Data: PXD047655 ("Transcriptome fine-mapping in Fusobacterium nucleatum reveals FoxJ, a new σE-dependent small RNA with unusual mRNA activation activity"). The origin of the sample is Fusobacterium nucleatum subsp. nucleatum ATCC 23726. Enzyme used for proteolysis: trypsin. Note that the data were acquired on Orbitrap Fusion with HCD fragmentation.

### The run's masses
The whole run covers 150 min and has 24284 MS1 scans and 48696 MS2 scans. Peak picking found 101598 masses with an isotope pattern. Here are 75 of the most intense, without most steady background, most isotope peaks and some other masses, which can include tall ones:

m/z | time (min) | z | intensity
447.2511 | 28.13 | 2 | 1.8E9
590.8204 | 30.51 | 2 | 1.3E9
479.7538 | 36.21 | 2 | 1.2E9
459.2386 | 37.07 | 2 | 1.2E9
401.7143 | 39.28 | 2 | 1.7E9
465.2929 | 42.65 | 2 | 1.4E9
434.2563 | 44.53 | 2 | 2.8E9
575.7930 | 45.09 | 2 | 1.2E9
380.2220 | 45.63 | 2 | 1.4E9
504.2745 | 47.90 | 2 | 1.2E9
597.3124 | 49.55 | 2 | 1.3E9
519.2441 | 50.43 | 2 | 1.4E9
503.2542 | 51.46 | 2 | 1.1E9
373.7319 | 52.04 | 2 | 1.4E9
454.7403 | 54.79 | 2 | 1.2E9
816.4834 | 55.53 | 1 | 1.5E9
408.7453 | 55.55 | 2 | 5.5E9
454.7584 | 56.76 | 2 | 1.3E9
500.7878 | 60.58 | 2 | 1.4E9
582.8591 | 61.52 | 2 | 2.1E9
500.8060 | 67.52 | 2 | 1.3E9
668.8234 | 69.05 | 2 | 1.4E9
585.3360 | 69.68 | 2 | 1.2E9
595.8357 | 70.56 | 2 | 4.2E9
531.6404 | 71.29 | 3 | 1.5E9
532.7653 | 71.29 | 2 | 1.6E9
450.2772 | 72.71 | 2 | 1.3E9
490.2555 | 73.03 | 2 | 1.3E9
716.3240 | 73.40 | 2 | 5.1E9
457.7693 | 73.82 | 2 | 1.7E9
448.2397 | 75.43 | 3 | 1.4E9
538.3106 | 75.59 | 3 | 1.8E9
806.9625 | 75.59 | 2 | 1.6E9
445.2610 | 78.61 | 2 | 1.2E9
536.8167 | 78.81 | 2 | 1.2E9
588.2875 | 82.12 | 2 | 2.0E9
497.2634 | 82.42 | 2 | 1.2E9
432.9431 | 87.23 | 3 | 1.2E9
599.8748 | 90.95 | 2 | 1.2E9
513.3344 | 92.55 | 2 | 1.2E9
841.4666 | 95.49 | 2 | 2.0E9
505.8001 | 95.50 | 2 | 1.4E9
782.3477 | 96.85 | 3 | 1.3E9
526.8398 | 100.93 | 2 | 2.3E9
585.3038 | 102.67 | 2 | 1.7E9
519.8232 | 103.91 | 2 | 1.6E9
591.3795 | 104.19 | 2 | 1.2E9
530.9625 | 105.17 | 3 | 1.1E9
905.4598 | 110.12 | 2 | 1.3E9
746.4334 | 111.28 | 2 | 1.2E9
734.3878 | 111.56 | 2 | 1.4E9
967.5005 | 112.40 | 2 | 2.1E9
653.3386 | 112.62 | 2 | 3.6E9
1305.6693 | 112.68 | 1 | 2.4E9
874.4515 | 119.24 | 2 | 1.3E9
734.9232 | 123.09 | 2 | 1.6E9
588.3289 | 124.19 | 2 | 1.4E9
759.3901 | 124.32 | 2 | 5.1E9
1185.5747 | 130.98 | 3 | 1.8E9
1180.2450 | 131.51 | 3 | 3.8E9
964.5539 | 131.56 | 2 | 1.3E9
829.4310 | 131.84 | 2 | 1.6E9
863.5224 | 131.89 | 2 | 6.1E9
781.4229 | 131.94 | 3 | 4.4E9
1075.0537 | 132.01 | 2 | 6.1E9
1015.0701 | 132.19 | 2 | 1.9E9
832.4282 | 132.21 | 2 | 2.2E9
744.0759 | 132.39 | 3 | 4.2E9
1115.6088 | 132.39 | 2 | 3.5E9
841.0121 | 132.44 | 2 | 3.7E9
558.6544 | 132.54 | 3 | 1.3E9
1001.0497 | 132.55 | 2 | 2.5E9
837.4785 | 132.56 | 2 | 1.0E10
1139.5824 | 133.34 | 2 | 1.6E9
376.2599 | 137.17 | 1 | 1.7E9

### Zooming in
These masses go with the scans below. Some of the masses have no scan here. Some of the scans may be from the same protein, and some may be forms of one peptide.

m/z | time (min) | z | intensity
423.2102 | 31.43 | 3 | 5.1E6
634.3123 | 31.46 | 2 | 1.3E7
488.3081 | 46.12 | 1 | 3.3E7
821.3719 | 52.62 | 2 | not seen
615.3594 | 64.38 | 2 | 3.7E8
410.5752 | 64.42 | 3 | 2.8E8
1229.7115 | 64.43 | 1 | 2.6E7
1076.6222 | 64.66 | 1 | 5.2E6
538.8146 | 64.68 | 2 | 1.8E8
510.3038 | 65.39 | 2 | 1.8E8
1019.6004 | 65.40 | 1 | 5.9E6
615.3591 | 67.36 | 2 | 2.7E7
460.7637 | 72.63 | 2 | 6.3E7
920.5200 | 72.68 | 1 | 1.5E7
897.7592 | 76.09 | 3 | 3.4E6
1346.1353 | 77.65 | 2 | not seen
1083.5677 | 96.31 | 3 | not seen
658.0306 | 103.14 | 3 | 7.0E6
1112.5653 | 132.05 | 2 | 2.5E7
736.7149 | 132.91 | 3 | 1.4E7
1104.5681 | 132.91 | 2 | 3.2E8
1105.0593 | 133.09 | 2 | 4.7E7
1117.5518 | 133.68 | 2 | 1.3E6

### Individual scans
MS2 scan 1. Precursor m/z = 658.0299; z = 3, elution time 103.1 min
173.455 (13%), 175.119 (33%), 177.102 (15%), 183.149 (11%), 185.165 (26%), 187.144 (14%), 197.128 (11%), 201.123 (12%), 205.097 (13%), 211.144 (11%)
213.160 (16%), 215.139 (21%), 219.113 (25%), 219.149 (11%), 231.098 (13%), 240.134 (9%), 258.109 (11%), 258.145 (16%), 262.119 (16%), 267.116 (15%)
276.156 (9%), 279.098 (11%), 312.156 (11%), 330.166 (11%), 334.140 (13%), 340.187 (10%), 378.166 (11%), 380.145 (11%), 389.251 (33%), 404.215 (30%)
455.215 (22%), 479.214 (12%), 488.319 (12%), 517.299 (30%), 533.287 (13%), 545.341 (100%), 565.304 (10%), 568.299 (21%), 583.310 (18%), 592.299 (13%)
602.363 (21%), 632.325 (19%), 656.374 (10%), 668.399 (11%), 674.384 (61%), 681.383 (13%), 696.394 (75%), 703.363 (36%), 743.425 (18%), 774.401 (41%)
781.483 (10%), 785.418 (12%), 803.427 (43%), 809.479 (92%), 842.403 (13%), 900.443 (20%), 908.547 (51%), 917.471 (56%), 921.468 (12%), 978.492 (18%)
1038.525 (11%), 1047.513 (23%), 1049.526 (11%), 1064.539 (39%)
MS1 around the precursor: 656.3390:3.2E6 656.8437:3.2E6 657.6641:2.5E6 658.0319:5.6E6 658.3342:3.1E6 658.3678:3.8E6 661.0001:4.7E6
Proposed sequence: KPLEDIIVFNEEGVTIR
Estimated confidence: firm
Matched peaks:
m/z 175.119: y1
m/z 389.251: y3
m/z 488.319: y4
m/z 545.341: y5
m/z 674.384: y6
m/z 803.427: y7
m/z 917.471: y8
m/z 1064.539: y9
m/z 583.310: b5
m/z 696.394: b6
m/z 809.479: b7
m/z 908.547: b8
m/z 656.374: y6-H2O
m/z 785.418: y7-H2O
m/z 900.443: y8-NH3
m/z 1047.513: y9-NH3
m/z 565.304: b5-H2O
m/z 340.187: b6-NH3 2+
m/z 668.399: a6
m/z 781.483: a7
m/z 183.149: internal PL-CO
m/z 185.165: internal IV-CO
m/z 187.144: internal TI-CO
m/z 197.128: internal TI-H2O
m/z 201.123: internal VT
m/z 211.144: internal PL
m/z 213.160: internal IV
m/z 215.139: internal TI
m/z 240.134: internal GVT-H2O
m/z 258.145: internal GVT
m/z 262.119: internal FN
m/z 455.215: internal PLED
m/z 568.299: internal PLEDI
m/z 681.383: internal PLEDII

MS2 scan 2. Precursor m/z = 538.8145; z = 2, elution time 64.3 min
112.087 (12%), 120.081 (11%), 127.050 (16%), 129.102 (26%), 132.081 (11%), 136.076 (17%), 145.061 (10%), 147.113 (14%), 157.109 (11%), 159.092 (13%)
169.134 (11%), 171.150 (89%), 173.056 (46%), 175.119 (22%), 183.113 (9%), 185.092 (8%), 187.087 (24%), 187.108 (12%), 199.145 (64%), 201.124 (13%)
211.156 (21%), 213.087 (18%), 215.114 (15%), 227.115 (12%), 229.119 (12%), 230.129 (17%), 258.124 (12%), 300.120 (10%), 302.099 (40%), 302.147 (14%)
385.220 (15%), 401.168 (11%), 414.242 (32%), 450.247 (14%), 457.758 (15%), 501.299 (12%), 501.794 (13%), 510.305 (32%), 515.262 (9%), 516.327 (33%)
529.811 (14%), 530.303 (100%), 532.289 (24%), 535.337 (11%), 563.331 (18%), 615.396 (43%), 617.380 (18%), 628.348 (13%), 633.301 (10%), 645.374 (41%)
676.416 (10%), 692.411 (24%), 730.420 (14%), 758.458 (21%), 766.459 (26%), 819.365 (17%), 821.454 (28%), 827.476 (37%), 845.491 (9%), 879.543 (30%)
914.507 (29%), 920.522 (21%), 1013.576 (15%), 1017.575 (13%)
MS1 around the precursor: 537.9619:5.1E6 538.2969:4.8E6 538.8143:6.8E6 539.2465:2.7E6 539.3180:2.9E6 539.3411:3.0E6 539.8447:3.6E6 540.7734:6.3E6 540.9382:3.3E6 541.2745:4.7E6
Proposed sequence: RVEFIISRG
Estimated confidence: firm
Matched peaks:
m/z 692.411: y6
m/z 821.454: y7
m/z 920.522: y8
m/z 385.220: b3
m/z 532.289: b4
m/z 645.374: b5
m/z 758.458: b6
m/z 845.491: b7
m/z 501.299: b8 2+
m/z 215.114: y2-NH3
m/z 302.147: y3-NH3
m/z 515.262: b4-NH3
m/z 628.348: b5-NH3
m/z 827.476: b7-H2O
m/z 617.380: a5
m/z 529.811: p-H2O 2+
m/z 530.303: p-NH3 2+
m/z 112.087: immonium R-NH3
m/z 120.081: immonium F
Apparently also in the isolation window: GDEVVVVSPDVGGVKR, charge 3, m/z 537.96; its peaks: b2 173.056, y1 175.119, b3 302.099, b4 401.168, y5 516.327, y6 615.396, y7 730.420, y9 914.507, y10 1013.576

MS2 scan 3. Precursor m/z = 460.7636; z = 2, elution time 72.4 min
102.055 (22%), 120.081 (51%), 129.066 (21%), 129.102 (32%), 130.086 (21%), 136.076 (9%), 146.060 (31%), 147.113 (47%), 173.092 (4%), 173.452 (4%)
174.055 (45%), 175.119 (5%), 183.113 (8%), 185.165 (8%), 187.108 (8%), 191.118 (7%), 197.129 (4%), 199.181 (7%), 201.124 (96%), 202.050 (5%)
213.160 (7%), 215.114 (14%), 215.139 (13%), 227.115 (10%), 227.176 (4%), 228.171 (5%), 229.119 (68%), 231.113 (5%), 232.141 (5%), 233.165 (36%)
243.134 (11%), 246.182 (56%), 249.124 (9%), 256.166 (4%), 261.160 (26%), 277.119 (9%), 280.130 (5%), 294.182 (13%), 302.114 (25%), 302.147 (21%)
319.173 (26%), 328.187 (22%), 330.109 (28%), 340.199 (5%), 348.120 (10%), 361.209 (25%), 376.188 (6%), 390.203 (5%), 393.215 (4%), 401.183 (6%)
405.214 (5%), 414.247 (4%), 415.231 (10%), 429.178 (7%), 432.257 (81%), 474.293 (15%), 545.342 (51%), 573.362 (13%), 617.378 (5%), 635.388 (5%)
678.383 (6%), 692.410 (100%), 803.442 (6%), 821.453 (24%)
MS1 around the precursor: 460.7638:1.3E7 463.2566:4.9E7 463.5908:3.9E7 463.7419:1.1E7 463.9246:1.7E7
Relative to scan 2, the neutral mass is about 156.10 Da lighter. Recurring here: that scan's y6 and y7. Moved by the same mass: scan 2's b3 to 229.119 (b2 here), b4 to 376.188 (b3 here).
Proposed sequence: VEFIISRG
Estimated confidence: firm
Matched peaks:
m/z 232.141: y2
m/z 319.173: y3
m/z 432.257: y4
m/z 545.342: y5
m/z 692.410: y6
m/z 821.453: y7
m/z 229.119: b2
m/z 376.188: b3
m/z 215.114: y2-NH3
m/z 302.147: y3-NH3
m/z 414.247: y4-H2O
m/z 415.231: y4-NH3
m/z 803.442: y7-H2O
m/z 201.124: a2
m/z 199.181: internal II-CO
m/z 227.176: internal II
m/z 233.165: internal FI-CO
m/z 249.124: internal EF-CO
m/z 261.160: internal FI
m/z 277.119: internal EF
m/z 390.203: internal EFI
m/z 102.055: immonium E
m/z 120.081: immonium F

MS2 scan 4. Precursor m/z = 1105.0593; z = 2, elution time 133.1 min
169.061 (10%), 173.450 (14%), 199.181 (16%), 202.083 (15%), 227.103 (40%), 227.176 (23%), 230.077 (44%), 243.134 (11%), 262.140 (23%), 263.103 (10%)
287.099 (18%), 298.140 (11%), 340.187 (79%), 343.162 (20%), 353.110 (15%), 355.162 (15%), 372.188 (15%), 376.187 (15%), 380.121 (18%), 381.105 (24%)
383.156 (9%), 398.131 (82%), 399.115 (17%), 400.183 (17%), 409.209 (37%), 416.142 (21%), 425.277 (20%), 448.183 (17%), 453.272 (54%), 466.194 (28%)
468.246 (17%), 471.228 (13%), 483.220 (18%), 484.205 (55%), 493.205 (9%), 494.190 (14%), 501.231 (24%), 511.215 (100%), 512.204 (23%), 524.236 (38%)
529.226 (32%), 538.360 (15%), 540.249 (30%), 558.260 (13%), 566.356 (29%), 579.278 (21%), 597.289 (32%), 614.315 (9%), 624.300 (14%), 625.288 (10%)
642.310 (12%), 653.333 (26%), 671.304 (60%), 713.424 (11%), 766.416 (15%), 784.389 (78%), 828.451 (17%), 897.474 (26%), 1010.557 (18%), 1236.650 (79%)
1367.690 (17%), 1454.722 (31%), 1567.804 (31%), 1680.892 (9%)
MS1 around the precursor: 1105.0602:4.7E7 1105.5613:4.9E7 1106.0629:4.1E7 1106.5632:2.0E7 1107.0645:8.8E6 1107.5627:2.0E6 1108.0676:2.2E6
Proposed sequence: EGN(deam)NLILSMPELILFDFDK
Estimated confidence: fair
Next best: EGNN(deam)LILSMPELILFDFDK - speculative
Matched peaks, taking the likeliest candidate:
m/z 262.140: y2
m/z 409.209: y3
m/z 524.236: y4
m/z 671.304: y5
m/z 784.389: y6
m/z 897.474: y7
m/z 1010.557: y8
m/z 1236.650: y10
m/z 1367.690: y11
m/z 1454.722: y12
m/z 1567.804: y13
m/z 1680.892: y14
m/z 416.142: b4
m/z 529.226: b5
m/z 642.310: b6
m/z 169.061: b2-H2O
m/z 398.131: b4-H2O
m/z 399.115: b4-NH3
m/z 511.215: b5-H2O
m/z 512.204: b5-NH3
m/z 624.300: b6-H2O
m/z 625.288: b6-NH3
m/z 501.231: a5
m/z 614.315: a6
m/z 199.181: internal LI-CO
m/z 202.083: internal N(deam)N-CO
m/z 227.103: internal PE
m/z 227.176: internal LI
m/z 230.077: internal N(deam)N
m/z 243.134: internal EL
m/z 263.103: internal FD
m/z 287.099: internal GN(deam)N
m/z 340.187: internal PEL
m/z 343.162: internal N(deam)NL
m/z 376.187: internal LFD
m/z 400.183: internal GN(deam)NL
m/z 453.272: internal PELI
m/z 471.228: internal MPEL
m/z 566.356: internal PELIL
m/z 713.424: internal PELILF

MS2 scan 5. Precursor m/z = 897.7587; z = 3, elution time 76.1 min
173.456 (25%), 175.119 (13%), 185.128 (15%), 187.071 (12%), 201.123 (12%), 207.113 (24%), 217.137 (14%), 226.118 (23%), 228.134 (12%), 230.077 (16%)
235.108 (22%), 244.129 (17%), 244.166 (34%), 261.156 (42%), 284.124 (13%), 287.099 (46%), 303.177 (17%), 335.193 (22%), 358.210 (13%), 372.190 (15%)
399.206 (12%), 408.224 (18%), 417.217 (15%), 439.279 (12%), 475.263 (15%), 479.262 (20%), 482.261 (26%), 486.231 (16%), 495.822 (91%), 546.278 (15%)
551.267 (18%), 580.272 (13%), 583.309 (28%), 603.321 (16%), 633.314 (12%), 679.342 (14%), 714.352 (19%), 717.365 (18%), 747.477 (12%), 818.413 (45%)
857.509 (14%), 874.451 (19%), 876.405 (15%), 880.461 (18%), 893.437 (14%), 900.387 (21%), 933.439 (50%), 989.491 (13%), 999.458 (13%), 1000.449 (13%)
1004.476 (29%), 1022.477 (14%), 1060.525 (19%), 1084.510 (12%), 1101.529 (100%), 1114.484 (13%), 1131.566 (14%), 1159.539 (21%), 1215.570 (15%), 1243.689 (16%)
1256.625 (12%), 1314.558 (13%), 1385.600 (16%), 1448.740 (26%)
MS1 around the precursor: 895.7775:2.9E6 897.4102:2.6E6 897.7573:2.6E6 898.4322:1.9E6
Proposed sequence: GAIGSNISIEGYGEQNPADTNQTAAGR
Estimated confidence: good
Matched peaks:
m/z 175.119: y1
m/z 303.177: y3
m/z 475.263: y5
m/z 603.321: y6
m/z 717.365: y7
m/z 818.413: y8
m/z 933.439: y9
m/z 1004.476: y10
m/z 1101.529: y11
m/z 551.267: y11 2+
m/z 1215.570: y12
m/z 1084.510: y11-NH3
m/z 226.118: internal TAA-H2O
m/z 244.129: internal TAA
m/z 284.124: internal PAD
m/z 372.190: internal IGSN

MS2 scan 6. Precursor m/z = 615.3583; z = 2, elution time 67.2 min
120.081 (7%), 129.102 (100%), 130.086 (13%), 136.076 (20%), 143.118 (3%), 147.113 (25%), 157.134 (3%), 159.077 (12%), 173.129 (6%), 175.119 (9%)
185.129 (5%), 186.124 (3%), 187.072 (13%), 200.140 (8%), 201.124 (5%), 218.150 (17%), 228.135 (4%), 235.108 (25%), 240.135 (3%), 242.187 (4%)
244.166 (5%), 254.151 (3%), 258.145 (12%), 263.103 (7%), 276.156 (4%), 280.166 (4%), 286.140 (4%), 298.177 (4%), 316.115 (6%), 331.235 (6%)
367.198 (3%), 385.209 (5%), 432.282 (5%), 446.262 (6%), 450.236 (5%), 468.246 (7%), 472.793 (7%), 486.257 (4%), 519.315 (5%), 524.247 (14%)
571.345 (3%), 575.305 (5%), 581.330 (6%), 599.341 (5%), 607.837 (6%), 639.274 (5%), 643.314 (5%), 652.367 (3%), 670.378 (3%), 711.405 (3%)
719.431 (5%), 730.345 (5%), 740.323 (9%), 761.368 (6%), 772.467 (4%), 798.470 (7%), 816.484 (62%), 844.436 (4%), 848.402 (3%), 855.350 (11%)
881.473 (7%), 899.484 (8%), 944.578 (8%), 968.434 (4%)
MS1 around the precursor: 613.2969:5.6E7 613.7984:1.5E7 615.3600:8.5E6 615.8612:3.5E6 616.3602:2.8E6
Proposed sequence: DGIKPSLSTLAK
Estimated confidence: firm
Matched peaks:
m/z 147.113: y1
m/z 218.150: y2
m/z 331.235: y3
m/z 432.282: y4
m/z 519.315: y5
m/z 719.431: y7
m/z 816.484: y8
m/z 944.578: y9
m/z 472.793: y9 2+
m/z 286.140: b3
m/z 711.405: b7
m/z 899.484: b9
m/z 129.102: y1-H2O
m/z 130.086: y1-NH3
m/z 200.140: y2-H2O
m/z 201.124: y2-NH3
m/z 798.470: y8-H2O
m/z 881.473: b9-H2O
m/z 258.145: a3
m/z 280.166: internal PSL-H2O
m/z 298.177: internal PSL
m/z 385.209: internal PSLS
m/z 486.257: internal PSLST
m/z 599.341: internal PSLSTL

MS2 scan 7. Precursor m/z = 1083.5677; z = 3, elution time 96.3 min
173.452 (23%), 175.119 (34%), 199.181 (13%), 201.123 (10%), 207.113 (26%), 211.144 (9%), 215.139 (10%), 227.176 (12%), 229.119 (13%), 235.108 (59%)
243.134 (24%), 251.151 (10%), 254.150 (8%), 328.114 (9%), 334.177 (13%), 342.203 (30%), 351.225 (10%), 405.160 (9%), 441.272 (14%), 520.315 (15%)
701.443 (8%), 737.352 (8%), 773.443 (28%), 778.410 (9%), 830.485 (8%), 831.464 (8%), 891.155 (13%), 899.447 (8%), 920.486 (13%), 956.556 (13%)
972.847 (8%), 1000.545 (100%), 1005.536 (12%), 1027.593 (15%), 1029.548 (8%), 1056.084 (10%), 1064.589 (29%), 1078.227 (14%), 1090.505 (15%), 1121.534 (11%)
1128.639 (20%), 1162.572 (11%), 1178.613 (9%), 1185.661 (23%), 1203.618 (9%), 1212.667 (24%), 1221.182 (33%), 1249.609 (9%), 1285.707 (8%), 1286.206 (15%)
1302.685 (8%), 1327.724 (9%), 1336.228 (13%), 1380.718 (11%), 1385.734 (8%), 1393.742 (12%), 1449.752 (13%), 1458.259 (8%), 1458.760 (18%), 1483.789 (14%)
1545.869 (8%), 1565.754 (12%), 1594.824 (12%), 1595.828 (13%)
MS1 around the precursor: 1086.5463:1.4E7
Proposed sequence: YAVEDTEANKKPLEDIIVFNEEGVTIRR
Estimated confidence: firm
Matched peaks:
m/z 175.119: y1
m/z 701.443: y6
m/z 351.225: y6 2+
m/z 830.485: y7
m/z 1545.869: y13
m/z 773.443: y13 2+
m/z 1000.545: y17 2+
m/z 1064.589: y18 2+
m/z 1128.639: y19 2+
m/z 1185.661: y20 2+
m/z 1221.182: y21 2+
m/z 1285.707: y22 2+
m/z 1336.228: y23 2+
m/z 1393.742: y24 2+
m/z 1458.259: y25 2+
m/z 1005.536: y26 3+
m/z 235.108: b2
m/z 334.177: b3
m/z 1249.609: b11
m/z 1203.618: y10-NH3
m/z 1302.685: y11-NH3
m/z 1056.084: y18-NH3 2+
m/z 1212.667: y21-NH3 2+
m/z 1327.724: y23-NH3 2+
m/z 1449.752: y25-NH3 2+
m/z 207.113: a2
m/z 199.181: internal II-CO
m/z 201.123: internal VT
m/z 211.144: internal PL
m/z 215.139: internal TI
m/z 227.176: internal II
m/z 229.119: internal VE
m/z 243.134: internal LE
m/z 342.203: internal DII
m/z 441.272: internal DIIV
m/z 1286.206: y22 2+ M+1
m/z 1458.760: y25 2+ M+1

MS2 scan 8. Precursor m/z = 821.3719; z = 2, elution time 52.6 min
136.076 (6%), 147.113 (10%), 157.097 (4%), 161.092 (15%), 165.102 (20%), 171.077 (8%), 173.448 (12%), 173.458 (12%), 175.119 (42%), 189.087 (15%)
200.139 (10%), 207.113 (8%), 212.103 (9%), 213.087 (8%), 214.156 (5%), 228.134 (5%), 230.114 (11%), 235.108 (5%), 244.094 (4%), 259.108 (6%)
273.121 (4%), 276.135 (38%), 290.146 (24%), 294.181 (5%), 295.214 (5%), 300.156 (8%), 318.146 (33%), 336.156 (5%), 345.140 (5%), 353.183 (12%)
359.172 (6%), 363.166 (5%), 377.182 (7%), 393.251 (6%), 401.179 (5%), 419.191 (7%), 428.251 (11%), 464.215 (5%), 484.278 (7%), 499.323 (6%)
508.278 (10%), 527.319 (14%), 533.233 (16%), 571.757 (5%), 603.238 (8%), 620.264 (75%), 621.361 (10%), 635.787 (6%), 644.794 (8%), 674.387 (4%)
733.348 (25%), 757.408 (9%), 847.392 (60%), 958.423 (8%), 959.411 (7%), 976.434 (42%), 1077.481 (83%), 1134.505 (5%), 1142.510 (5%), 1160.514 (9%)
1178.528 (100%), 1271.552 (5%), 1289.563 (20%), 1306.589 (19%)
Proposed sequence: TSFQTTENISNEDR
Estimated confidence: firm
Matched peaks:
m/z 175.119: y1
m/z 290.146: y2
m/z 419.191: y3
m/z 533.233: y4
m/z 620.264: y5
m/z 733.348: y6
m/z 847.392: y7
m/z 976.434: y8
m/z 1077.481: y9
m/z 1178.528: y10
m/z 1306.589: y11
m/z 189.087: b2
m/z 336.156: b3
m/z 464.215: b4
m/z 273.121: y2-NH3
m/z 401.179: y3-H2O
m/z 603.238: y5-NH3
m/z 958.423: y8-H2O
m/z 959.411: y8-NH3
m/z 1160.514: y10-H2O
m/z 1289.563: y11-NH3
m/z 644.794: y11-H2O 2+
m/z 171.077: b2-H2O
m/z 318.146: b3-H2O
m/z 161.092: a2
m/z 200.139: internal NI-CO
m/z 207.113: internal SF-CO
m/z 212.103: internal QT-H2O
m/z 228.134: internal NI
m/z 230.114: internal QT
m/z 235.108: internal SF
m/z 244.094: internal EN
m/z 276.135: internal FQ
m/z 345.140: internal TEN
m/z 359.172: internal FQT-H2O
m/z 363.166: internal SFQ
m/z 377.182: internal FQT

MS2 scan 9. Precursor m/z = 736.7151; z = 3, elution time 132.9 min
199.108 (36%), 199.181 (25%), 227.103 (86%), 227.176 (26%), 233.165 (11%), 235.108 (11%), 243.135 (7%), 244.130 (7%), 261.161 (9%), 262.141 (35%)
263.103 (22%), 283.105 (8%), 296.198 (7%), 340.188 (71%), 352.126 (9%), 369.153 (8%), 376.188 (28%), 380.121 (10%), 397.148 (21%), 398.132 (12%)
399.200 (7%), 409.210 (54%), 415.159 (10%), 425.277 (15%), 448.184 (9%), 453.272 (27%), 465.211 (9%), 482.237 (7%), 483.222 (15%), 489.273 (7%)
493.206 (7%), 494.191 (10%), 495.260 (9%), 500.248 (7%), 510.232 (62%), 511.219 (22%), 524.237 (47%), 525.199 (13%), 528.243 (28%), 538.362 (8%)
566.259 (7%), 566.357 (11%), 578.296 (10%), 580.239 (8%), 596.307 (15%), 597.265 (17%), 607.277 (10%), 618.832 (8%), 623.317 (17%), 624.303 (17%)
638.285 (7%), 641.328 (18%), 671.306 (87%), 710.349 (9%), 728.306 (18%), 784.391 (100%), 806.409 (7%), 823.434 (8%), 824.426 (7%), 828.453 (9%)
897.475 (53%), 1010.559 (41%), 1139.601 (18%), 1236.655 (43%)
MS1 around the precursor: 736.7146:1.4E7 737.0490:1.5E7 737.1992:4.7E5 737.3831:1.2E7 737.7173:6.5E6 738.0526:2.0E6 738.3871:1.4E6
Proposed sequence: EGNNLILSMPELILFDFDK
Estimated confidence: firm
Matched peaks:
m/z 262.141: y2
m/z 409.210: y3
m/z 524.237: y4
m/z 671.306: y5
m/z 784.391: y6
m/z 897.475: y7
m/z 1010.559: y8
m/z 1139.601: y9
m/z 1236.655: y10
m/z 618.832: y10 2+
m/z 415.159: b4
m/z 528.243: b5
m/z 641.328: b6
m/z 244.130: y2-H2O
m/z 283.105: b3-H2O
m/z 397.148: b4-H2O
m/z 398.132: b4-NH3
m/z 510.232: b5-H2O
m/z 511.219: b5-NH3
m/z 623.317: b6-H2O
m/z 624.303: b6-NH3
m/z 823.434: b8-H2O
m/z 824.426: b8-NH3
m/z 500.248: a5
m/z 199.108: internal PE-CO
m/z 199.181: internal LI-CO
m/z 227.103: internal PE
m/z 227.176: internal LI
m/z 233.165: internal LF-CO
m/z 235.108: internal FD-CO
m/z 243.135: internal EL
m/z 261.161: internal LF
m/z 263.103: internal FD
m/z 340.188: internal PEL
m/z 376.188: internal LFD
m/z 399.200: internal GNNL
m/z 453.272: internal PELI
m/z 489.273: internal ILFD
m/z 525.199: internal FDFD
m/z 566.357: internal PELIL

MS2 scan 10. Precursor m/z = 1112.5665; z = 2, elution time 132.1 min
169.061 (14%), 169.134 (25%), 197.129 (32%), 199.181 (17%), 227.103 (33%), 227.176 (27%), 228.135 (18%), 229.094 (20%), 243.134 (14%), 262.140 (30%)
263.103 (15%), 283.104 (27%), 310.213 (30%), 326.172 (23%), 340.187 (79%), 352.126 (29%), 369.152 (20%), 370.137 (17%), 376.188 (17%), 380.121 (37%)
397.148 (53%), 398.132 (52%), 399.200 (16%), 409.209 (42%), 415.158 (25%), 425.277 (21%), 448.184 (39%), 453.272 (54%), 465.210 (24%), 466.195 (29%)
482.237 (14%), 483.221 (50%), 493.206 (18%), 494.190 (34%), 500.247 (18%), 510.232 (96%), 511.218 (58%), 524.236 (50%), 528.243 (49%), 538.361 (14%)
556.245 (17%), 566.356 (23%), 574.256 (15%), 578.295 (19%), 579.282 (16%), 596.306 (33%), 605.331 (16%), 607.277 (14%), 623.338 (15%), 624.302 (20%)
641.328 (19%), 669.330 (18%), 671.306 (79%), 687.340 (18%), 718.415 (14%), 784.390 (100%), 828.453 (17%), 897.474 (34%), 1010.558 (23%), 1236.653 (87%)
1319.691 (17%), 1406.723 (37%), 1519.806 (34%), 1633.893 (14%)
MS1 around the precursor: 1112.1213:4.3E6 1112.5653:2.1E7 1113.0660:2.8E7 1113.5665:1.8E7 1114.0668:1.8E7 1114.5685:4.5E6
Relative to scan 9, the neutral mass is about 15.99 Da heavier. The peaks in common include scan 9's y2, y3, y4, y5, y6, y7, y8 and y10.
Proposed sequence: EGNNLILSM(ox)PELILFDFDK
Estimated confidence: firm
Matched peaks:
m/z 262.140: y2
m/z 409.209: y3
m/z 524.236: y4
m/z 671.306: y5
m/z 784.390: y6
m/z 897.474: y7
m/z 1010.558: y8
m/z 1236.653: y10
m/z 415.158: b4
m/z 528.243: b5
m/z 641.328: b6
m/z 1319.691: y11-CH4SO
m/z 1406.723: y12-CH4SO
m/z 1519.806: y13-CH4SO
m/z 169.061: b2-H2O
m/z 283.104: b3-H2O
m/z 397.148: b4-H2O
m/z 398.132: b4-NH3
m/z 510.232: b5-H2O
m/z 511.218: b5-NH3
m/z 624.302: b6-NH3
m/z 500.247: a5
m/z 199.181: internal LI-CO
m/z 227.103: internal PE
m/z 227.176: internal LI
m/z 228.135: internal NL
m/z 229.094: internal NN
m/z 243.134: internal EL
m/z 263.103: internal FD
m/z 340.187: internal PEL
m/z 376.188: internal LFD
m/z 399.200: internal GNNL
m/z 453.272: internal PELI
m/z 566.356: internal PELIL

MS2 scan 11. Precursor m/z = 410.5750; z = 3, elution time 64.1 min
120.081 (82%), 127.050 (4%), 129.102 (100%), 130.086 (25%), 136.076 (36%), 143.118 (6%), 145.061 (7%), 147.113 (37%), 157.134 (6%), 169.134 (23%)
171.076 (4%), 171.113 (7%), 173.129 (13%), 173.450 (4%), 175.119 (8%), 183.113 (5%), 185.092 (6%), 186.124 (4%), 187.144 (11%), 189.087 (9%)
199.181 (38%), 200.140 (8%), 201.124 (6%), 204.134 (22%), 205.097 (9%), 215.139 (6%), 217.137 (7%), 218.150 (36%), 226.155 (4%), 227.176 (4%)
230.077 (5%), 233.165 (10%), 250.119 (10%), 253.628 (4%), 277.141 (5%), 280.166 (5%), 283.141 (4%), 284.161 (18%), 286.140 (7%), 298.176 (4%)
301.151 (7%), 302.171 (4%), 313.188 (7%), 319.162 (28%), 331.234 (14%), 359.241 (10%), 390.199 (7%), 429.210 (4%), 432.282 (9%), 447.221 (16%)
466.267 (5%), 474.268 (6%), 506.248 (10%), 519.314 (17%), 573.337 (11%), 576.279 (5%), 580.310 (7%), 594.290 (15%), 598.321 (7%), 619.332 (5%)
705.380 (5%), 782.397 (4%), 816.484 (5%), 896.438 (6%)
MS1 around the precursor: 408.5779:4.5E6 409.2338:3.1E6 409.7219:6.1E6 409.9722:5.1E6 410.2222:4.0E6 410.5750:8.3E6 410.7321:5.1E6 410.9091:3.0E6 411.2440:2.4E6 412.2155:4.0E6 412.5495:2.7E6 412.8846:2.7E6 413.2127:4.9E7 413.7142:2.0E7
The same neutral mass as scan 6, at another charge, but 3 min earlier. Shared peaks include scan 6's b3, y1, y2, y3, y4, y5 and y8.
Proposed sequence: DGIKPSLSTLAK
Estimated confidence: firm
Matched peaks:
m/z 147.113: y1
m/z 218.150: y2
m/z 331.234: y3
m/z 432.282: y4
m/z 519.314: y5
m/z 816.484: y8
m/z 286.140: b3
m/z 598.321: b6
m/z 129.102: y1-H2O
m/z 130.086: y1-NH3
m/z 200.140: y2-H2O
m/z 201.124: y2-NH3
m/z 580.310: b6-H2O
m/z 145.061: a2
m/z 280.166: internal PSL-H2O
m/z 284.161: internal LST-H2O
m/z 298.176: internal PSL
m/z 302.171: internal LST
m/z 313.188: internal KPS

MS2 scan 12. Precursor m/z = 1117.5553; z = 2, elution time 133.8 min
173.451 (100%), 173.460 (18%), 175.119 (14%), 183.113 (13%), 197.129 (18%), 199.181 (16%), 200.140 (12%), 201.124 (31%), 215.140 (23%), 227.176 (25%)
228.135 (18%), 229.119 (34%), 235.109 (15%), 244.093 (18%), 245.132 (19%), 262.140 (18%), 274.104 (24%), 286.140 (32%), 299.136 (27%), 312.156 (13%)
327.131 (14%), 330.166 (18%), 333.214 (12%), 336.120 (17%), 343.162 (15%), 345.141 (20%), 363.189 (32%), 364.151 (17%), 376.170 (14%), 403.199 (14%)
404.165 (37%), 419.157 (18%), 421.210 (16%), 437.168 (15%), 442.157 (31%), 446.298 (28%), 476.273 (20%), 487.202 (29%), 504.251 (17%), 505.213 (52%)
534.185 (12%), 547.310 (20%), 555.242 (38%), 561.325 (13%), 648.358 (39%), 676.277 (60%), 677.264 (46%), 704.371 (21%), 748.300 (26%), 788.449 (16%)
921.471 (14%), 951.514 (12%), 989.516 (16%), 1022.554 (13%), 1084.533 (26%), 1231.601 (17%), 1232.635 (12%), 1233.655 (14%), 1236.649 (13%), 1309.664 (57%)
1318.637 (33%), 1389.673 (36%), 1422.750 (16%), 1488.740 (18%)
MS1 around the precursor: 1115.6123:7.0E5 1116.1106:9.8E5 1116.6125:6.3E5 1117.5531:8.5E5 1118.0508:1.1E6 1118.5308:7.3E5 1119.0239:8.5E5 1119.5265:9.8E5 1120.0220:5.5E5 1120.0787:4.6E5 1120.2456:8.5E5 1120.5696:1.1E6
Proposed sequence: IDGYTDFIGTEAYNLDLSVK
Estimated confidence: good
Matched peaks:
m/z 333.214: y3
m/z 446.298: y4
m/z 561.325: y5
m/z 788.449: y7
m/z 951.514: y8
m/z 1022.554: y9
m/z 1309.664: y12
m/z 1422.750: y13
m/z 229.119: b2
m/z 286.140: b3
m/z 201.124: a2

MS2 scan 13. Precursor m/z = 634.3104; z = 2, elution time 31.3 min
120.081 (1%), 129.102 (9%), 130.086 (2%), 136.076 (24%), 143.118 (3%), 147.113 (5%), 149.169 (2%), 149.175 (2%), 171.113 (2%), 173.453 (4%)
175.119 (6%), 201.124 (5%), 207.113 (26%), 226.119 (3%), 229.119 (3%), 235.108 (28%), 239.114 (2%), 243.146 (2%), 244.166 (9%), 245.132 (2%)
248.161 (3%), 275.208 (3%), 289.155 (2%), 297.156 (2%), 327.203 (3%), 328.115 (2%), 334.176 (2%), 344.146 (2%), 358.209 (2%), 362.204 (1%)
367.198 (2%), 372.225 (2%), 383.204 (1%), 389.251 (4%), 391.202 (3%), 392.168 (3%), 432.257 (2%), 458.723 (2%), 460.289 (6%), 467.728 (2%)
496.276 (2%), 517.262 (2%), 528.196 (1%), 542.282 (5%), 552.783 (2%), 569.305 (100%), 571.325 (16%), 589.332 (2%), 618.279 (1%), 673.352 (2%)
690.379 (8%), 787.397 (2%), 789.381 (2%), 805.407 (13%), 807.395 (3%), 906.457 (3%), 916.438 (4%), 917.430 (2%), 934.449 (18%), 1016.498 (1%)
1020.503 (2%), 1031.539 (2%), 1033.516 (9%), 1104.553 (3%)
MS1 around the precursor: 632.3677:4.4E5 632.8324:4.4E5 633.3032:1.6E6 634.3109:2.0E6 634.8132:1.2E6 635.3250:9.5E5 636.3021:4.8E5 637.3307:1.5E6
Against scan 7, the neutral mass is about 1981.08 Da lighter. Shared peaks include that scan's b2 and b3. Moved by the same mass, divided by the ion's charge: scan 7's y25 2+ to 467.728 (y8 2+ here).
Proposed sequence: YAVEDTEANKK
Estimated confidence: firm
Matched peaks:
m/z 147.113: y1
m/z 275.208: y2
m/z 389.251: y3
m/z 460.289: y4
m/z 589.332: y5
m/z 690.379: y6
m/z 805.407: y7
m/z 934.449: y8
m/z 467.728: y8 2+
m/z 1033.516: y9
m/z 517.262: y9 2+
m/z 1104.553: y10
m/z 552.783: y10 2+
m/z 235.108: b2
m/z 334.176: b3
m/z 129.102: y1-H2O
m/z 130.086: y1-NH3
m/z 372.225: y3-NH3
m/z 571.325: y5-H2O
m/z 673.352: y6-NH3
m/z 787.397: y7-H2O
m/z 916.438: y8-H2O
m/z 917.430: y8-NH3
m/z 458.723: y8-H2O 2+
m/z 1016.498: y9-NH3
m/z 207.113: a2
m/z 143.118: internal AV-CO
m/z 171.113: internal AV
m/z 201.124: internal VE-CO
m/z 229.119: internal VE
m/z 243.146: internal NK
m/z 344.146: internal VED
m/z 136.076: immonium Y

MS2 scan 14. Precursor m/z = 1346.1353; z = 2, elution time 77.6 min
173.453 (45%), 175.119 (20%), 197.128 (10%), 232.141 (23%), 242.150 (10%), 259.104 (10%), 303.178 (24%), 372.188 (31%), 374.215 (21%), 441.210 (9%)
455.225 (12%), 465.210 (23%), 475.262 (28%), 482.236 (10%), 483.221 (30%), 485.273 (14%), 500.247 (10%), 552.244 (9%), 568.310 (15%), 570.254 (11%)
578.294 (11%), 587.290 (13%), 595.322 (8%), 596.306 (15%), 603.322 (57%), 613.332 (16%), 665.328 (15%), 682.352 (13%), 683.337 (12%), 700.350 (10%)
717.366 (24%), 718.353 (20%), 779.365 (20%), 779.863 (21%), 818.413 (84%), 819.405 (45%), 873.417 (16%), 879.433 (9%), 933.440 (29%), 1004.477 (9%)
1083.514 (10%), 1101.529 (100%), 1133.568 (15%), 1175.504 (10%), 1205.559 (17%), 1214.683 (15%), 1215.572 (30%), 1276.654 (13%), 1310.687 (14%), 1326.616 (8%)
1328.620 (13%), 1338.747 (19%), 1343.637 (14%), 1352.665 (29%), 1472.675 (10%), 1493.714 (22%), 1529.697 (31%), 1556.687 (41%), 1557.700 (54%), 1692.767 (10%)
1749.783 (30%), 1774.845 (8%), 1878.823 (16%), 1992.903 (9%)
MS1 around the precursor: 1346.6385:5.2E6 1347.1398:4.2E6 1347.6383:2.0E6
The same neutral mass as scan 5, at another charge, but 2 min later. Recurring here: scan 5's y5, y6, y7, y8, y9, y10, y11 and y12.
Proposed sequence: GAIGSNISIEGYGEQNPADTNQTAAGR
Estimated confidence: firm
Matched peaks:
m/z 175.119: y1
m/z 232.141: y2
m/z 303.178: y3
m/z 374.215: y4
m/z 475.262: y5
m/z 603.322: y6
m/z 717.366: y7
m/z 818.413: y8
m/z 933.440: y9
m/z 1004.477: y10
m/z 1101.529: y11
m/z 1215.572: y12
m/z 1343.637: y13
m/z 1472.675: y14
m/z 1529.697: y15
m/z 1692.767: y16
m/z 1749.783: y17
m/z 1878.823: y18
m/z 242.150: b3
m/z 500.247: b6
m/z 613.332: b7
m/z 1083.514: y11-H2O
m/z 1326.616: y13-NH3
m/z 482.236: b6-H2O
m/z 483.221: b6-NH3
m/z 595.322: b7-H2O
m/z 596.306: b7-NH3
m/z 682.352: b8-H2O
m/z 683.337: b8-NH3
m/z 259.104: internal GSN
m/z 372.188: internal IGSN

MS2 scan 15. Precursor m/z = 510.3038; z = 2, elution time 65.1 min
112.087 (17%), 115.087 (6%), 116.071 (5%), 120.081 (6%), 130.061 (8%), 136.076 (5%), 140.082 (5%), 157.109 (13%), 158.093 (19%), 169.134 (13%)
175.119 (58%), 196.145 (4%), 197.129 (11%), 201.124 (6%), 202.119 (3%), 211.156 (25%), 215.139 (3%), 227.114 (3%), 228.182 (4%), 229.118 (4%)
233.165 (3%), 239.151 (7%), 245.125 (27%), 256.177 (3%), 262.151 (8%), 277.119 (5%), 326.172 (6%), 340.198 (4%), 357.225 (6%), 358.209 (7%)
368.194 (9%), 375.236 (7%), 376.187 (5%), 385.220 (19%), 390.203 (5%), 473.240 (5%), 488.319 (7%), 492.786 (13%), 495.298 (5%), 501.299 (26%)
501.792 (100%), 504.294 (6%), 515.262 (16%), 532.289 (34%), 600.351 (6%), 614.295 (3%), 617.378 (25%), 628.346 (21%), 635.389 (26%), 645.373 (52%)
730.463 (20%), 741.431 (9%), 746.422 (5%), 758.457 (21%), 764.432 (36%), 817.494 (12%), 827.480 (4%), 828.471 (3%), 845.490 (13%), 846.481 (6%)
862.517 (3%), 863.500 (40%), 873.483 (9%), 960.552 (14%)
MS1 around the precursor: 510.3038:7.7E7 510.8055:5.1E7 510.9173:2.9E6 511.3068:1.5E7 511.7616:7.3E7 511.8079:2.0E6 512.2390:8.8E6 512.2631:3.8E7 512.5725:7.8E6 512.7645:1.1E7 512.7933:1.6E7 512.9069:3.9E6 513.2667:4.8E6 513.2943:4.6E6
Compared with scan 2, the neutral mass is about 57.02 Da lighter. Shared peaks include that scan's b3, b4, b5, b6 and b7. Moved by the same mass: scan 2's y6 to 635.389 (y5 here), y7 to 764.432 (y6 here), y8 to 863.500 (y7 here).
Proposed sequence: RVEFIISR
Estimated confidence: firm
Matched peaks:
m/z 175.119: y1
m/z 262.151: y2
m/z 375.236: y3
m/z 488.319: y4
m/z 635.389: y5
m/z 764.432: y6
m/z 863.500: y7
m/z 256.177: b2
m/z 385.220: b3
m/z 532.289: b4
m/z 645.373: b5
m/z 758.457: b6
m/z 845.490: b7
m/z 157.109: y1-H2O
m/z 158.093: y1-NH3
m/z 245.125: y2-NH3
m/z 358.209: y3-NH3
m/z 617.378: y5-H2O
m/z 746.422: y6-H2O
m/z 846.481: y7-NH3
m/z 239.151: b2-NH3
m/z 368.194: b3-NH3
m/z 515.262: b4-NH3
m/z 628.346: b5-NH3
m/z 741.431: b6-NH3
m/z 827.480: b7-H2O
m/z 228.182: a2
m/z 357.225: a3
m/z 504.294: a4
m/z 730.463: a6
m/z 817.494: a7
m/z 501.299: p-H2O 2+
m/z 501.792: p-NH3 2+
m/z 201.124: internal IS
m/z 229.118: internal VE
m/z 277.119: internal EF
m/z 376.187: internal VEF
m/z 390.203: internal EFI
m/z 112.087: immonium R-NH3
m/z 120.081: immonium F

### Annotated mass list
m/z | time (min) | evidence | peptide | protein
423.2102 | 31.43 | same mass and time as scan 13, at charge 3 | YAVEDTEANKK | ompF
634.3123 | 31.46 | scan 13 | YAVEDTEANKK | ompF
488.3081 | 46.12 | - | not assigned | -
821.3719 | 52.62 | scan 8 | TSFQTTENISNEDR | waaL
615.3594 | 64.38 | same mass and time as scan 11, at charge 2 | DGIKPSLSTLAK | ompF
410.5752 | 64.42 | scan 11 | DGIKPSLSTLAK | ompF
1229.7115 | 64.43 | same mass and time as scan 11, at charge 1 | DGIKPSLSTLAK | ompF
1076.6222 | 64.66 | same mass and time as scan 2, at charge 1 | RVEFIISRG | ompF
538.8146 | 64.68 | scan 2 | RVEFIISRG | ompF
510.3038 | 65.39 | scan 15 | RVEFIISR | ompF
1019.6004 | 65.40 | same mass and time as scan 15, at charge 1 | RVEFIISR | ompF
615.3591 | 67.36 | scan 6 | DGIKPSLSTLAK | ompF
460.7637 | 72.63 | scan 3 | VEFIISRG | ompF
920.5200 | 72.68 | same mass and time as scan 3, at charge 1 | VEFIISRG | ompF
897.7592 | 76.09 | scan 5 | GAIGSNISIEGYGEQNPADTNQTAAGR | ompF
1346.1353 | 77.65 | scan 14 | GAIGSNISIEGYGEQNPADTNQTAAGR | ompF
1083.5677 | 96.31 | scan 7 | YAVEDTEANKKPLEDIIVFNEEGVTIRR | ompF
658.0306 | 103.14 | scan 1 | KPLEDIIVFNEEGVTIR | ompF
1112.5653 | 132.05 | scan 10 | EGNNLILSM(ox)PELILFDFDK | ompF
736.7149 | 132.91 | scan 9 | EGNNLILSMPELILFDFDK | ompF
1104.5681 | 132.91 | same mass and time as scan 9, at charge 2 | EGNNLILSMPELILFDFDK | ompF
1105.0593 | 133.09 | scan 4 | EGN(deam)NLILSMPELILFDFDK (site uncertain) | ompF
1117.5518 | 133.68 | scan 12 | IDGYTDFIGTEAYNLDLSVK | ompF

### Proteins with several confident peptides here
- Scans 1, 2, 3, 4, 5, 6, 7, 9, 10, 11, 12, 13, 14 and 15: 10 peptides of OmpA family protein (ompF, D5RC11). These scans cover residues 37-83, 88-99, 111-130, 143-169 and 174-182 of its 182 residues.